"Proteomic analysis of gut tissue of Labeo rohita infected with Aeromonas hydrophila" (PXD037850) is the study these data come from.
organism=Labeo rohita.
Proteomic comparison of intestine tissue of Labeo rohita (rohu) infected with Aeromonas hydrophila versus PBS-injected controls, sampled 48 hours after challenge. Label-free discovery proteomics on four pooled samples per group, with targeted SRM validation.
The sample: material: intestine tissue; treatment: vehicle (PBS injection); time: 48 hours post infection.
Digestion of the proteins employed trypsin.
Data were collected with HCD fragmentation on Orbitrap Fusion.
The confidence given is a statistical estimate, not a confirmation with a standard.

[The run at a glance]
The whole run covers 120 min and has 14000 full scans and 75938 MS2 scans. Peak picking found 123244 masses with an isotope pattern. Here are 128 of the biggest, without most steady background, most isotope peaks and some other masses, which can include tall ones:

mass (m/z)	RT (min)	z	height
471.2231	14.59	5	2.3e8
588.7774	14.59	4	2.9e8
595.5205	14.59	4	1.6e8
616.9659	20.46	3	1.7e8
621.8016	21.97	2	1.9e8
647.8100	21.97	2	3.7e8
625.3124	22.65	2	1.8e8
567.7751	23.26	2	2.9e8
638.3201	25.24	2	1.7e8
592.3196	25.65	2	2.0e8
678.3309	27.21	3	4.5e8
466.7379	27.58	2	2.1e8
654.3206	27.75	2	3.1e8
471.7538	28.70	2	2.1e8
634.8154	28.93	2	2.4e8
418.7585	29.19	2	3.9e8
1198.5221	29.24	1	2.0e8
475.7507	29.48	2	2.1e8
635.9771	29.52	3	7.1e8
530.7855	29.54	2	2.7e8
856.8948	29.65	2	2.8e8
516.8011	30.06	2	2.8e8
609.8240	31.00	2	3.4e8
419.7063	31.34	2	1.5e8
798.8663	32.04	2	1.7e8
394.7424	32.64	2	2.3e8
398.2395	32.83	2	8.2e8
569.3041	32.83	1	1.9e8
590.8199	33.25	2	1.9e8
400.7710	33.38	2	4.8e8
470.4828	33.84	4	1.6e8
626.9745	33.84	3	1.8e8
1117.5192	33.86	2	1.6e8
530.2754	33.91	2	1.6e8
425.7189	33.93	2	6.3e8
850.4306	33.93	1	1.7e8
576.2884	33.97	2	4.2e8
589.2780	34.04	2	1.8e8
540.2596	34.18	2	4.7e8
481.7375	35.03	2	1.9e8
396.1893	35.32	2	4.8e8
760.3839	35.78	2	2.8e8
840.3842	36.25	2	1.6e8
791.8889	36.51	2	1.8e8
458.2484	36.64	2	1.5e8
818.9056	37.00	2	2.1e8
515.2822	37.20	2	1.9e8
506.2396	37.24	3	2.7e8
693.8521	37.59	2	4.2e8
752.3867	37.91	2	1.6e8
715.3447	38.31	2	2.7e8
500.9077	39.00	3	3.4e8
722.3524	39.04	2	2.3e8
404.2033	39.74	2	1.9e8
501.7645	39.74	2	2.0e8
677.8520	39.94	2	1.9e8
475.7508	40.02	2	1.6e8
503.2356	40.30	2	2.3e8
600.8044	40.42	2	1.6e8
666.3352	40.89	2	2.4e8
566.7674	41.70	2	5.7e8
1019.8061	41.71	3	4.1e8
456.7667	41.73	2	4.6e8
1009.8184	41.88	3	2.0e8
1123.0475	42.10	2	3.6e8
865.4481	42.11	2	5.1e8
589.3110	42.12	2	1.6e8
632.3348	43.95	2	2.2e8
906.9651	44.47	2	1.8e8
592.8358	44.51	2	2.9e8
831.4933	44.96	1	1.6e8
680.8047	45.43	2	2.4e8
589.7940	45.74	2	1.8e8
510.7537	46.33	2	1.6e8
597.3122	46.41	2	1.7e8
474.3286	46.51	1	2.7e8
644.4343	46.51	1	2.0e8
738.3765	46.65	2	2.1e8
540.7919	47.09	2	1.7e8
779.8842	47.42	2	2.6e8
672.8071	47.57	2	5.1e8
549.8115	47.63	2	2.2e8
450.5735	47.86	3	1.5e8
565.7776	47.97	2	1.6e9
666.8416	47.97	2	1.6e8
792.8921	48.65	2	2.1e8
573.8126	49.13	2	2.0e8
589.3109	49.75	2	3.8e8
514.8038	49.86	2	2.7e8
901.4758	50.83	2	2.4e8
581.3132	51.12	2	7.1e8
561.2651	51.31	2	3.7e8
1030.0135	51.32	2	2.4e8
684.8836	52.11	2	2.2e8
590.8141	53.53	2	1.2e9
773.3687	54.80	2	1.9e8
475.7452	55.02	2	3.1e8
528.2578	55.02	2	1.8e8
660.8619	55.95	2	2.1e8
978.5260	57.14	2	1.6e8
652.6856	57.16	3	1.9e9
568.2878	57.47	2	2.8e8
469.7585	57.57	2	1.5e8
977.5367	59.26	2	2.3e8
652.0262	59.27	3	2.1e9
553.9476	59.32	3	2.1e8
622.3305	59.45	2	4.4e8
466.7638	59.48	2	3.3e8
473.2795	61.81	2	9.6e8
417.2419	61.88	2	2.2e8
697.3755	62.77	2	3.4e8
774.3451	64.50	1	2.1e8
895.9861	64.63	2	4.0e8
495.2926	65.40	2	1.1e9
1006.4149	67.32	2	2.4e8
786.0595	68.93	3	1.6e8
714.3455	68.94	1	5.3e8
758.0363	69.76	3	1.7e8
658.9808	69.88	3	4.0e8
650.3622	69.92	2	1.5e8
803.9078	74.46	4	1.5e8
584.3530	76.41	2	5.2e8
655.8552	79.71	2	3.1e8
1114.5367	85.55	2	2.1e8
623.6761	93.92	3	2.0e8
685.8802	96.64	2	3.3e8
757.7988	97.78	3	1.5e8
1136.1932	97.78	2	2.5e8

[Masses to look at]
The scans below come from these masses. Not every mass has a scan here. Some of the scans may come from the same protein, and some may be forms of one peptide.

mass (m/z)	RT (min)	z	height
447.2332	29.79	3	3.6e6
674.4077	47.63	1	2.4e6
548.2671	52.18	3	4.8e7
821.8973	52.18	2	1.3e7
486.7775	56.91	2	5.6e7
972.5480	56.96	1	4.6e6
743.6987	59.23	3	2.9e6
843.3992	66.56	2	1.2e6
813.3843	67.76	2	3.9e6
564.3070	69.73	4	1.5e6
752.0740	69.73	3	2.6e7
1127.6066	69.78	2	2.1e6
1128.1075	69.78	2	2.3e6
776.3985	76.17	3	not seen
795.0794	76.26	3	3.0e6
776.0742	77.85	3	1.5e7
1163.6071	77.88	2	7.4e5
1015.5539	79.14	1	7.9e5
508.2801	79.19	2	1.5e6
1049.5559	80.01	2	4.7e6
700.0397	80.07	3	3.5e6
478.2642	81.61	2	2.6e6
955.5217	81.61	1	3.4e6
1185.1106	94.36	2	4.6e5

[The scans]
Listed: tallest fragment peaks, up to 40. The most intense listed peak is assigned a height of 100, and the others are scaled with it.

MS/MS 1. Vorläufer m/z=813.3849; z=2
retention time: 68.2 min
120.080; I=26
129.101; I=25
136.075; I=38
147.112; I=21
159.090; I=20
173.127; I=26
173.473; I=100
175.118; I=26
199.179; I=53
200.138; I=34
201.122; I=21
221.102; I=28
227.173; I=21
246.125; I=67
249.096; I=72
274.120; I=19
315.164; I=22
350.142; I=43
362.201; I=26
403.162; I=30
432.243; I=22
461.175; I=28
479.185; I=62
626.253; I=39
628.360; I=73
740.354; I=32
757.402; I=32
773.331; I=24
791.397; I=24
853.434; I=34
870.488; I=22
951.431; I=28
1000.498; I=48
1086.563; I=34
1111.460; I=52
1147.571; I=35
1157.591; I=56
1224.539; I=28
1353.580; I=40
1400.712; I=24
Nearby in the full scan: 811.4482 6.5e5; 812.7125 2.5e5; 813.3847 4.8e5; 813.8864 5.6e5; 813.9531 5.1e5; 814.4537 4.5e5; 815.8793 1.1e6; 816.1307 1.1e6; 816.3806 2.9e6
Top hit: (-17.03)-QHTEFFLNTYNTK
P(correct): 0.99
Not ruled out: -
Peak labels: immonium F 120.080, y1-H2O 129.101, immonium Y 136.075, y1 147.112, a2 221.102, b2 249.096, b3 350.142, y3 362.201, b4-H2O 461.175, b4 479.185, b5 626.253, y6 740.354, y7 853.434, y8 1000.498, y9 1147.571

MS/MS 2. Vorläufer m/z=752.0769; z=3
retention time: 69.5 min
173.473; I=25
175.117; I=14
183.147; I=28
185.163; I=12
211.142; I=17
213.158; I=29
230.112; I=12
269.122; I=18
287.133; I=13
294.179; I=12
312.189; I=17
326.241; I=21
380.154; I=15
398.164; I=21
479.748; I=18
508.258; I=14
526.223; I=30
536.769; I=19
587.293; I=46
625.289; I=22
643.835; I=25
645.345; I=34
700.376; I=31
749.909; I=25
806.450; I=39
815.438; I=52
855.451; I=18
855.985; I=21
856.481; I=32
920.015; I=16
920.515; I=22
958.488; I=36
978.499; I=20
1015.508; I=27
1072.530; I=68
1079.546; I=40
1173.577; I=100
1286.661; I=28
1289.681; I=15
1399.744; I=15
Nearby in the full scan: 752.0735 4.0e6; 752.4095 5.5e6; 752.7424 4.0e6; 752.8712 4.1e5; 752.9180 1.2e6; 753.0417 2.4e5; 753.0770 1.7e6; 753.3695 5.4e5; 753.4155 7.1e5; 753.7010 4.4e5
Top hit: EGTQQVLVLITGGPSQDEVKR
P(correct): 0.99
Not ruled out: -
Peak labels: y1 175.117, internal VL-CO 185.163, internal VL 213.158, internal TQ 230.112, internal GTQ-H2O 269.122, internal GTQ 287.133, internal LVL 326.241, b4-H2O 398.164, y8(2+) 479.748, y9(2+) 508.258, b5-H2O 526.223, y10(2+) 536.769, y11(2+) 587.293, b6-H2O 625.289, y12(2+) 643.835, y13(2+) 700.376, y14(2+) 749.909, y15(2+) 806.450, b8 855.451, y16(2+) 855.985, y16(2+) iso1 856.481, y17(2+) 920.015, y17(2+) iso1 920.515, y8 958.488, y9 1015.508, y10 1072.530, y11 1173.577, y12 1286.661, y13 1399.744

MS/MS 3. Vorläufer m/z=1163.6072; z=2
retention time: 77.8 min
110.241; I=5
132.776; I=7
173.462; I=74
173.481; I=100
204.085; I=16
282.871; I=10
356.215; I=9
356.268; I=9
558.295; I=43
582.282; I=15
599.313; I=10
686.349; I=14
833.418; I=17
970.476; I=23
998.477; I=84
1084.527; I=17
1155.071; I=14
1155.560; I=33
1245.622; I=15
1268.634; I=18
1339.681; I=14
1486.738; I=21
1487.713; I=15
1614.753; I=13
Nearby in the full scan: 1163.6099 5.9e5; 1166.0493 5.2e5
Top hit: ALNTGAALQFALANHFQPAAGSR
P(correct): 0.90
Not ruled out: -
Peak labels: y6 558.295, b7-NH3 582.282, b7 599.313, y7 686.349, y8 833.418, y9 970.476, y10 1084.527, parent-NH3(2+) 1155.071, y11 1155.560, y12 1268.634, y13 1339.681, y14 1486.738

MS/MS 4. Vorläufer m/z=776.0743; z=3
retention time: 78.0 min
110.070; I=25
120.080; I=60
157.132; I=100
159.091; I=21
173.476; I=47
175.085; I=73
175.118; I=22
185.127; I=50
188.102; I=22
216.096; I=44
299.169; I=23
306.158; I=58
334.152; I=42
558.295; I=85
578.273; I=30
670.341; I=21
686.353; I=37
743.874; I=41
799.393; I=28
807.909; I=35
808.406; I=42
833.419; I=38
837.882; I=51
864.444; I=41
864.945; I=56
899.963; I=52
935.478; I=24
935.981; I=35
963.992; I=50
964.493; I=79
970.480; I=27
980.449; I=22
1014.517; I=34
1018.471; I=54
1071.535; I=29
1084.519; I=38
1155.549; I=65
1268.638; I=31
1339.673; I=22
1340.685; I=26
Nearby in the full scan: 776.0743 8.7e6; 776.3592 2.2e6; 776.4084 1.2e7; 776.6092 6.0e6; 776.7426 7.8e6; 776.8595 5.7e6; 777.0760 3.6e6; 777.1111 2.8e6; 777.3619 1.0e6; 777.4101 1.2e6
The same neutral mass as scan 3, in a different charge state and at about the same time. Shared peaks include that scan's y6, y7, y8, y9, y10, y11, y12 and y13.
Top hit: ALNTGAALQFALANHFQPAAGSR
P(correct): 0.99
Not ruled out: -
Peak labels: immonium H 110.070, immonium F 120.080, a2 157.132, y1 175.118, b2 185.127, internal NT-CO 188.102, internal NT 216.096, b3 299.169, y6 558.295, y13(2+) 670.341, y7 686.353, y14(2+) 743.874, y15-NH3(2+) 799.393, y15(2+) 807.909, y15(2+) iso1 808.406, y8 833.419, y16(2+) 864.444, y16(2+) iso1 864.945, y17(2+) 899.963, y18(2+) 935.478, y18(2+) iso1 935.981, y19(2+) 963.992, y19(2+) iso1 964.493, y9 970.480, y20(2+) 1014.517, y21(2+) 1071.535, y10 1084.519, y11 1155.549, y12 1268.638, y13 1339.673, y13 iso1 1340.685

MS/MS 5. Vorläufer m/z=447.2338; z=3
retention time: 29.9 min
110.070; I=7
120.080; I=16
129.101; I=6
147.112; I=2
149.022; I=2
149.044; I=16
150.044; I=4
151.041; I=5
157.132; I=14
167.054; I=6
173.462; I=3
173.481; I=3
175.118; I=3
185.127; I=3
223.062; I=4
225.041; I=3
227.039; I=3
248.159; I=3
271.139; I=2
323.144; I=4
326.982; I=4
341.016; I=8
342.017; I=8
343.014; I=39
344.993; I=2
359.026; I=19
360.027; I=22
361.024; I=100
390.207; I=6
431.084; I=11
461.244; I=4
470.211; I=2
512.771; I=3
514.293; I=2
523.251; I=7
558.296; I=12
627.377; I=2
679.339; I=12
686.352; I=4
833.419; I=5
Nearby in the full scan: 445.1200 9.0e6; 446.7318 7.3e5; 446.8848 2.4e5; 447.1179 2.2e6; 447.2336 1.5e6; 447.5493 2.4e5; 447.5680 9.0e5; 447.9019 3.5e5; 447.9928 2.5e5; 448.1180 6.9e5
Compared with scan 3, this peptide measures about 986.52 Da lighter. Shared peaks include that scan's y6, y7 and y8.
Top hit: ALANHFQPAAGSR
P(correct): 0.98
Not ruled out: -
Peak labels: immonium H 110.070, immonium F 120.080, a2 157.132, y1 175.118, b2 185.127, y6-NH3(2+) 271.139, internal ANH 323.144, y4 390.207, y5 461.244, internal ANHF 470.211, y6 558.296, y7 686.352, y8 833.419

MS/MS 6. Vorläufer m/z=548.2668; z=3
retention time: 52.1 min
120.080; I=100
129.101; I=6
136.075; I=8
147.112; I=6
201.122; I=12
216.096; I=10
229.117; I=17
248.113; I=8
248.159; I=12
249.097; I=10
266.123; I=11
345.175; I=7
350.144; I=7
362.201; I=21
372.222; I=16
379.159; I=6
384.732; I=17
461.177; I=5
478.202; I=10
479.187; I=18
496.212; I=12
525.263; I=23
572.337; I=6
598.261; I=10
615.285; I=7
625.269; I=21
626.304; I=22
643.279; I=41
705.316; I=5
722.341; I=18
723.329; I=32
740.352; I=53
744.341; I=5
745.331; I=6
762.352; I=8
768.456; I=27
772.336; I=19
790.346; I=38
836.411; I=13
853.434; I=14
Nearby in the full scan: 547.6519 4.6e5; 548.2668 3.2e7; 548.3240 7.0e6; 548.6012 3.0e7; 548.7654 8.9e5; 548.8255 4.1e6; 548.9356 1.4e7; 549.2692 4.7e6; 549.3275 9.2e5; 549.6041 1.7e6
Against scan 1, this peptide measures about 17.02 Da heavier. The peaks in common include scan 1's y1, y3, y6 and y7. Shifted by that mass: scan 1's b2 to 266.123, b4 to 496.212, b5 to 643.279.
Top hit: QHTEFFLNTYNTK
P(correct): 0.99
Not ruled out: -
Peak labels: immonium F 120.080, y1-H2O 129.101, immonium Y 136.075, y1 147.112, internal NT 216.096, b2-H2O 248.113, y2 248.159, b2-NH3 249.097, b2 266.123, y3-NH3 345.175, b3-NH3 350.144, y3 362.201, internal NTY 379.159, b4-H2O 478.202, b4-NH3 479.187, b4 496.212, y4 525.263, a5 615.285, b5-H2O 625.269, y5 626.304, b5 643.279, y6-H2O 722.341, y6-NH3 723.329, y6 740.352, a6 762.352, b6-H2O 772.336, b6 790.346, y7-NH3 836.411, y7 853.434

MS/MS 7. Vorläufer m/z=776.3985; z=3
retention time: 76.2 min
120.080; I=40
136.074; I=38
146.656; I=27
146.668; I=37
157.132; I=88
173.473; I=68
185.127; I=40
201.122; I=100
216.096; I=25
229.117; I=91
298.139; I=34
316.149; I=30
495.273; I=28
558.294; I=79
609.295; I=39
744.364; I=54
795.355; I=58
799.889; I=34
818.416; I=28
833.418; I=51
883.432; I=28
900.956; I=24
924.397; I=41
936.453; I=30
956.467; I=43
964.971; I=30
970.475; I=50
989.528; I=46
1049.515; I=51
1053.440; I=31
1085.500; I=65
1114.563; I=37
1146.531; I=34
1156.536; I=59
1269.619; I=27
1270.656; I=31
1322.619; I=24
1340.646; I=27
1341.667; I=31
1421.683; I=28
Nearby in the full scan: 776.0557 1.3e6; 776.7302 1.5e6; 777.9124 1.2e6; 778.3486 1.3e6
Against scan 4, the neutral mass is about 0.97 Da heavier. Shared peaks include that scan's b2, y6, y8 and y9. Shifted by that mass, divided by the ion's charge: scan 4's y10 to 1085.500, y11 to 1156.536, y12 to 1269.619, y13 to 1340.646, y14(2+) to 744.364.
Top hit: ALNTGAALQFALAN(+0.98)HFQPAAGSR
P(correct): 0.90
Not ruled out: -
Peak labels: immonium F 120.080, a2 157.132, b2 185.127, internal AGS 216.096, y6 558.294, y14(2+) 744.364, y8 833.418, y9 970.475, y10 1085.500, y11 1156.536, y12 1269.619, y13 1340.646

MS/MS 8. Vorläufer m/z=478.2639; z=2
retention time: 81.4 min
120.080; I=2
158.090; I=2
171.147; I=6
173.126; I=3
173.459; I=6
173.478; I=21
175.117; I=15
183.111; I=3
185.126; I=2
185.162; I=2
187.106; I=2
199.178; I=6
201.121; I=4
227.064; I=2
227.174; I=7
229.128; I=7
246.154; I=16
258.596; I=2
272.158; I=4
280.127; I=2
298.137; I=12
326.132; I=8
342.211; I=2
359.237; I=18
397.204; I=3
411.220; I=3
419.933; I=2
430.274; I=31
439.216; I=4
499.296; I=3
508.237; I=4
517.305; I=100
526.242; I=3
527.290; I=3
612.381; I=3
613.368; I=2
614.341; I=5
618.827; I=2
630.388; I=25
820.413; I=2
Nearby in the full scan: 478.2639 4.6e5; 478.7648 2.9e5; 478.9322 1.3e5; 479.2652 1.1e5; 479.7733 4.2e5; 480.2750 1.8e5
Top hit: (-17.03)-QDVLSAIAR
P(correct): 0.99
Not ruled out: -
Peak labels: y1-NH3 158.090, internal LS-CO 173.126, y1 175.117, internal LS-H2O 183.111, internal AI 185.126, internal LS 201.121, b2 227.064, y2-NH3 229.128, y2 246.154, internal LSA 272.158, a3 298.137, b3 326.132, y3-NH3 342.211, y3 359.237, a4 411.220, y4 430.274, b4 439.216, y5-H2O 499.296, b5-H2O 508.237, y5 517.305, b5 526.242, y6-H2O 612.381, y6 630.388

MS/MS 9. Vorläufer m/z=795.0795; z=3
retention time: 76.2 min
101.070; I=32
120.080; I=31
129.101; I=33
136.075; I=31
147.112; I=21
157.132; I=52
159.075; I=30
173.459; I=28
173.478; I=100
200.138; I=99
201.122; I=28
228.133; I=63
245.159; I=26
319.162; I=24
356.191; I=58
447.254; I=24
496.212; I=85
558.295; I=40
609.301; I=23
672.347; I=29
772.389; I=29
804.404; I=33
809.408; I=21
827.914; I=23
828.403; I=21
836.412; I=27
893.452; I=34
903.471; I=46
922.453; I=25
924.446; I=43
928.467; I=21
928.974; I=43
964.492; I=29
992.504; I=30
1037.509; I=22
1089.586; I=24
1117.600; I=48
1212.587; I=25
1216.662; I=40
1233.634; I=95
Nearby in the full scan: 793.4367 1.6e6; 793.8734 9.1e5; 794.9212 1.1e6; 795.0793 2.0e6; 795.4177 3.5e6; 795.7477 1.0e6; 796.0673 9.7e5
Top hit: TGSTSSSTTRTVVTIVEEVKDGK isolated at M+1
P(correct): 0.90
Not ruled out: -
Peak labels: y1-H2O 129.101, y1 147.112, b2 159.075, y3 319.162, y4 447.254, y7 804.404, y8 903.471, y10 1117.600, y11 1216.662

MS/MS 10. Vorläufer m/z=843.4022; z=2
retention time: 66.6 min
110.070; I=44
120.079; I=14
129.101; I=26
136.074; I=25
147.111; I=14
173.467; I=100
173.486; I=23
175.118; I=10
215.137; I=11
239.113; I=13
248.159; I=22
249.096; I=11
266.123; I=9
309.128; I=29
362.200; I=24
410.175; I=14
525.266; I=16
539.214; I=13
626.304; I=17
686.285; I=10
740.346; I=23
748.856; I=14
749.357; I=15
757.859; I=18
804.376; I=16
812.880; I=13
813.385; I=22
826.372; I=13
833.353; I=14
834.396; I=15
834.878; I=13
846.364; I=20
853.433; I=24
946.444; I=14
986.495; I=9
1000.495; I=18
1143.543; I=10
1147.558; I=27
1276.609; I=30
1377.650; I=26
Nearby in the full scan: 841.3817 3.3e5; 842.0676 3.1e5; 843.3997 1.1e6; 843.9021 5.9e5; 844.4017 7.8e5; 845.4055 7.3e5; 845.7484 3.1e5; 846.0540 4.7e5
Relative to scan 6, the neutral mass is about 43.01 Da heavier. Recurring here: that scan's y1, y2, y3, y4, y5, y6 and y7. Shifted by that mass: scan 6's b2 to 309.128, b4 to 539.214, b5 to 686.285, b6 to 833.353.
Top hit: (+43.01)-QHTEFFLNTYNTK
P(correct): 0.90
Not ruled out: -
Peak labels: immonium H 110.070, immonium F 120.079, y1-H2O 129.101, immonium Y 136.074, y1 147.111, internal HT 239.113, y2 248.159, b2 309.128, y3 362.200, b3 410.175, y4 525.266, b4 539.214, y5 626.304, b5 686.285, y6 740.346, y12-H2O(2+) 748.856, y12-NH3(2+) 749.357, y12(2+) 757.859, b6 833.353, parent-H2O(2+) 834.396, parent-NH3(2+) 834.878, y7 853.433, b7 946.444, y8 1000.495, y9 1147.558, y10 1276.609, y11 1377.650

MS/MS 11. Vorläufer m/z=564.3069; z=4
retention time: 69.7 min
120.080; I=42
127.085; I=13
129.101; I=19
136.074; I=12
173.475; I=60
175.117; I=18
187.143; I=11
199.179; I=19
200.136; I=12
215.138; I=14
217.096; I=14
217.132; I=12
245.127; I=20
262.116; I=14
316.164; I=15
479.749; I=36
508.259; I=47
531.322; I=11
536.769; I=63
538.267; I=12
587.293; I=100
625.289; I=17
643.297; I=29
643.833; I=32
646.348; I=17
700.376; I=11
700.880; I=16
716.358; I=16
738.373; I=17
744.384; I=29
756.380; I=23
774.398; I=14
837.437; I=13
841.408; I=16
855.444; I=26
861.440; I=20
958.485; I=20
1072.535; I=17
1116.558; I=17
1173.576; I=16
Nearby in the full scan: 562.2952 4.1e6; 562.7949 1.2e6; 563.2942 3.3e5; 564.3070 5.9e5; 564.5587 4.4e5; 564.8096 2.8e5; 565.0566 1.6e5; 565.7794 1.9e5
The same neutral mass as scan 2, at another charge and at about the same time. Recurring here: scan 2's y8(2+), y9(2+), y10, y10(2+), y11, y11(2+), y12(2+) and y13(2+).
Top hit: EGTQQVLVLITGGPSQDEVKR
P(correct): 0.99
Not ruled out: -
Peak labels: y1 175.117, internal IT-CO 187.143, internal IT 215.138, y8(2+) 479.749, y9(2+) 508.259, y4 531.322, y10(2+) 536.769, y11(2+) 587.293, b6-H2O 625.289, b6 643.297, y12(2+) 643.833, y5 646.348, y13(2+) 700.376, y13(2+) iso1 700.880, b7-H2O 738.373, b7 756.380, y6 774.398, b8-H2O 837.437, b8 855.444, y7 861.440, y8 958.485, y10 1072.535, y11 1173.576

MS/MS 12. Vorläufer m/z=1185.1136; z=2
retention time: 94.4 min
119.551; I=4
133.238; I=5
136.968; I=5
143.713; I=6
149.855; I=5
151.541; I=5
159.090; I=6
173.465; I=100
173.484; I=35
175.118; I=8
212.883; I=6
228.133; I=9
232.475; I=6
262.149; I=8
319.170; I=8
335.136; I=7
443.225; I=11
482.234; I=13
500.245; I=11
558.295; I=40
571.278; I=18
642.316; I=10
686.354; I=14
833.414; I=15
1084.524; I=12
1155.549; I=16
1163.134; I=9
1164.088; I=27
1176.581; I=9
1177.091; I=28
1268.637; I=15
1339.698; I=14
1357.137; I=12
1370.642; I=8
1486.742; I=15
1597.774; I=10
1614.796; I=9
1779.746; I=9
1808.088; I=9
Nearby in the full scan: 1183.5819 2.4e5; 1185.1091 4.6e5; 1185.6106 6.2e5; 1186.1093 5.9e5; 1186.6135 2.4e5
Relative to scan 4, this peptide measures about 43.01 Da heavier. Recurring here: that scan's y1, y6, y7, y8, y10, y11, y12 and y13. Shifted by that mass: that scan's b2 to 228.133.
Top hit: (+43.01)-ALNTGAALQFALANHFQPAAGSR
P(correct): 0.90
Not ruled out: -
Peak labels: y1 175.118, b2 228.133, y2 262.149, y3 319.170, b4 443.225, b5-H2O 482.234, b5 500.245, y6 558.295, b6 571.278, b7 642.316, y7 686.354, y8 833.414, y10 1084.524, y11 1155.549, parent-NH3(2+) 1176.581, y12 1268.637, y13 1339.698, y14 1486.742, y15-NH3 1597.774, y15 1614.796

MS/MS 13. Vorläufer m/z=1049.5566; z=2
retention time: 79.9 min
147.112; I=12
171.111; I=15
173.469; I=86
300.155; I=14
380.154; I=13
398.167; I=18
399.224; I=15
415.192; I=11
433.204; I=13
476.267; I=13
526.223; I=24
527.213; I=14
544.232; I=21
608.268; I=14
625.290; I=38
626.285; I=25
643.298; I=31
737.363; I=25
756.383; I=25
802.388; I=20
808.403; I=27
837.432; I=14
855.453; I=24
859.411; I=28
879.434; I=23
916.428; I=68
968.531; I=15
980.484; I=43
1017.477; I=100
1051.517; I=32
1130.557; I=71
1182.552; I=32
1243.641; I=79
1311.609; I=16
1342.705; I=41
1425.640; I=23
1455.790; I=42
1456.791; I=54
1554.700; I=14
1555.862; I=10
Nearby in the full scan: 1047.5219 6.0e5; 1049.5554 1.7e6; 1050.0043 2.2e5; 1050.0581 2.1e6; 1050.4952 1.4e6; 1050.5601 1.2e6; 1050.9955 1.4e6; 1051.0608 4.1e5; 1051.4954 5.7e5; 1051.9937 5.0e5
Against scan 11, this peptide measures about 156.10 Da lighter. Shared peaks include that scan's b6, b7 and b8. Shifted by that mass: scan 11's y8 to 802.388 (y7 here), y10 to 916.428 (y9 here), y11 to 1017.477 (y10 here).
Top hit: EGTQQVLVLITGGPSQDEVK
P(correct): 0.99
Not ruled out: -
Peak labels: y1 147.112, b4-H2O 398.167, internal GTQQ 415.192, b5-H2O 526.223, b5 544.232, b6-H2O 625.290, b6 643.298, b7 756.383, y7 802.388, b8-H2O 837.432, b8 855.453, y8 859.411, y9 916.428, b9 968.531, y10 1017.477, y11 1130.557, y12 1243.641, y13 1342.705, y14 1455.790, y14 iso1 1456.791

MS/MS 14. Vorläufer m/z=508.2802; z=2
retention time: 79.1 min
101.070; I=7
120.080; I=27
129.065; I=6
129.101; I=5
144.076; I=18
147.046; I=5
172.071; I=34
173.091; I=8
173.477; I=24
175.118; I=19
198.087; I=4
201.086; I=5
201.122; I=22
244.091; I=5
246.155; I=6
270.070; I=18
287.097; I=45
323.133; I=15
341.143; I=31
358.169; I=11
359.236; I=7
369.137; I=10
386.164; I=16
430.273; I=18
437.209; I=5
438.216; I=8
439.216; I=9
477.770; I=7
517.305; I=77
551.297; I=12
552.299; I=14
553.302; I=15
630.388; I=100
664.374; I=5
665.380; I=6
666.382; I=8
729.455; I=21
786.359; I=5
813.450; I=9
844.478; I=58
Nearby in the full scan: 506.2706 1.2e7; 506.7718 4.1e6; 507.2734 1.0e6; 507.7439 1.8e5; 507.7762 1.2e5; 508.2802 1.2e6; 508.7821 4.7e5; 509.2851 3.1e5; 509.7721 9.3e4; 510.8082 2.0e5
Relative to scan 8, this peptide measures about 60.03 Da heavier. Recurring here: scan 8's y1, y2, y3, y4, y5 and y6. Shifted by that mass: that scan's b2 to 287.097, b3 to 386.164.
Top hit: (+43.01)-QDVLSAIAR
P(correct): 0.85
Not ruled out: -
Peak labels: immonium Q 101.070, a1 144.076, b1 172.071, y1 175.118, internal LS 201.122, y2 246.155, b2-NH3 270.070, b2 287.097, a3 358.169, y3 359.236, b3-NH3 369.137, b3 386.164, y4 430.273, y5 517.305, y6 630.388, y7 729.455, y8 844.478

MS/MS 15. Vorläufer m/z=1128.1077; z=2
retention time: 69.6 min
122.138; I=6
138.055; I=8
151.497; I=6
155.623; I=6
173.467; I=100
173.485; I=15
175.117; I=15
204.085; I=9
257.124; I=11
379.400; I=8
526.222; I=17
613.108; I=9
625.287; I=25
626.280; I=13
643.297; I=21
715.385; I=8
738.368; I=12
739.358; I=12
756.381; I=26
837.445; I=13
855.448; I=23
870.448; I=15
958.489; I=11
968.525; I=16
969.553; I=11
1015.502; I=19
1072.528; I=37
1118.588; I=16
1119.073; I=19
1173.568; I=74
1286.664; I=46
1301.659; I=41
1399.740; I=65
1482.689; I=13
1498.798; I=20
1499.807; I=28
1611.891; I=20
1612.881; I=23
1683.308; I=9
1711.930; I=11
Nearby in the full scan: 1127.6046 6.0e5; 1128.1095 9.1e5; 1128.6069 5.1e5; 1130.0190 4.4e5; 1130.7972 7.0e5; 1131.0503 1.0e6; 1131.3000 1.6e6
Top hit: EGTQQVLVLITGGPSQDEVKR isolated at M+1
P(correct): 0.90
Not ruled out: -
Peak labels: y1 175.117, internal QQ 257.124, b5-H2O 526.222, b6-H2O 625.287, b6 643.297, b7-H2O 738.368, b7-NH3 739.358, b7 756.381, b8-H2O 837.445, b8 855.448, y8 958.489, b9 968.525, y9 1015.502, y10 1072.528, parent-H2O(2+) 1118.588, parent-NH3(2+) 1119.073, y11 1173.568, y12 1286.664, y13 1399.740, y14 1498.798, y14 iso1 1499.807, y15 1611.891, y15 iso1 1612.881

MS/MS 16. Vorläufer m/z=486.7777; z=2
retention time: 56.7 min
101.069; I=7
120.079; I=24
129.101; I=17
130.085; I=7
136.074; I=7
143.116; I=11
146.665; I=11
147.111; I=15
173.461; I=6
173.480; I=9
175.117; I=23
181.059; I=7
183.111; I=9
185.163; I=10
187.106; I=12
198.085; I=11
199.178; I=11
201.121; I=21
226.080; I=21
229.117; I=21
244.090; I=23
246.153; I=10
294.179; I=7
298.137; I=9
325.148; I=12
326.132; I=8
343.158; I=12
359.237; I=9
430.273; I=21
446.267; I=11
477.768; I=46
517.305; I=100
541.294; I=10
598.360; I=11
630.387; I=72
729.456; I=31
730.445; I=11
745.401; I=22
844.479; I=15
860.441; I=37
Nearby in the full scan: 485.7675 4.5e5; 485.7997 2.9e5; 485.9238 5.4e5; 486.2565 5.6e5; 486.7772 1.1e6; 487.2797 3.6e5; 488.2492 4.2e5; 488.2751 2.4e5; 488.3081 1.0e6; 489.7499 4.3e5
Relative to scan 8, the neutral mass is about 17.03 Da heavier. The peaks in common include that scan's y1, y2, y3, y4, y5 and y6. Shifted by that mass: that scan's b2 to 244.090, b3 to 343.158.
Top hit: QDVLSAIAR
P(correct): 0.99
Not ruled out: -
Peak labels: a1 101.069, y1 175.117, internal LS-H2O 183.111, internal LS 201.121, b2-H2O 226.080, b2 244.090, y2 246.153, b3-H2O 325.148, b3-NH3 326.132, b3 343.158, y3 359.237, y4 430.273, parent-H2O(2+) 477.768, y5 517.305, y6 630.387, y7 729.456, y8 844.479

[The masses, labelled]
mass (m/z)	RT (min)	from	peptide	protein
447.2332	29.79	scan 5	ALANHFQPAAGSR	Collagen alpha-3(VI) chain-like protein (A0A498NB91)
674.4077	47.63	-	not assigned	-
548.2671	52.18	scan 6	QHTEFFLNTYNTK	Collagen alpha-3(VI) chain-like protein (A0A498NB91)
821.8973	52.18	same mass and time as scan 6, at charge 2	QHTEFFLNTYNTK	Collagen alpha-3(VI) chain-like protein (A0A498NB91)
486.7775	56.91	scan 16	QDVLSAIAR	Collagen alpha-3(VI) chain-like protein (A0A498NB91)
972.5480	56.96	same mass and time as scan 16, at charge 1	QDVLSAIAR	Collagen alpha-3(VI) chain-like protein (A0A498NB91)
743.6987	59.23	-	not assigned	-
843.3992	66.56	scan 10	(+43.01)-QHTEFFLNTYNTK	Collagen alpha-3(VI) chain-like protein (A0A498NB91)
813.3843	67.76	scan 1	(-17.03)-QHTEFFLNTYNTK	Collagen alpha-3(VI) chain-like protein (A0A498NB91)
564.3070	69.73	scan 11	EGTQQVLVLITGGPSQDEVKR	Collagen alpha-3(VI) chain-like protein (A0A498NB91)
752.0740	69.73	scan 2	EGTQQVLVLITGGPSQDEVKR	Collagen alpha-3(VI) chain-like protein (A0A498NB91)
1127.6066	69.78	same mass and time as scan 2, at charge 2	EGTQQVLVLITGGPSQDEVKR	Collagen alpha-3(VI) chain-like protein (A0A498NB91)
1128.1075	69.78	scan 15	EGTQQVLVLITGGPSQDEVKR isolated at M+1	Collagen alpha-3(VI) chain-like protein (A0A498NB91)
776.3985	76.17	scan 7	ALNTGAALQFALAN(+0.98)HFQPAAGSR	Collagen alpha-3(VI) chain-like protein (A0A498NB91)
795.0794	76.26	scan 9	TGSTSSSTTRTVVTIVEEVKDGK isolated at M+1	-
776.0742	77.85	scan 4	ALNTGAALQFALANHFQPAAGSR	Collagen alpha-3(VI) chain-like protein (A0A498NB91)
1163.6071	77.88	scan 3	ALNTGAALQFALANHFQPAAGSR	Collagen alpha-3(VI) chain-like protein (A0A498NB91)
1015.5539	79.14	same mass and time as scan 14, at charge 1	(+43.01)-QDVLSAIAR	Collagen alpha-3(VI) chain-like protein (A0A498NB91)
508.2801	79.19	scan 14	(+43.01)-QDVLSAIAR	Collagen alpha-3(VI) chain-like protein (A0A498NB91)
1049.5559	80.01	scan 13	EGTQQVLVLITGGPSQDEVK	Collagen alpha-3(VI) chain-like protein (A0A498NB91)
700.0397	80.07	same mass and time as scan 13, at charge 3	EGTQQVLVLITGGPSQDEVK	Collagen alpha-3(VI) chain-like protein (A0A498NB91)
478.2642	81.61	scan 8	(-17.03)-QDVLSAIAR	Collagen alpha-3(VI) chain-like protein (A0A498NB91)
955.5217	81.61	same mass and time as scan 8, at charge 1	(-17.03)-QDVLSAIAR	Collagen alpha-3(VI) chain-like protein (A0A498NB91)
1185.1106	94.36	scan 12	(+43.01)-ALNTGAALQFALANHFQPAAGSR	Collagen alpha-3(VI) chain-like protein (A0A498NB91)

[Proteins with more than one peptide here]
- Scans 1, 2, 3, 4, 5, 6, 7, 8, 10, 11, 12, 13, 14, 15 and 16: 6 peptides of Collagen alpha-3(VI) chain-like protein (ROHU_018803, A0A498NB91). These scans cover residues 486-507, 515-537 and 540-560 of its 4941 residues.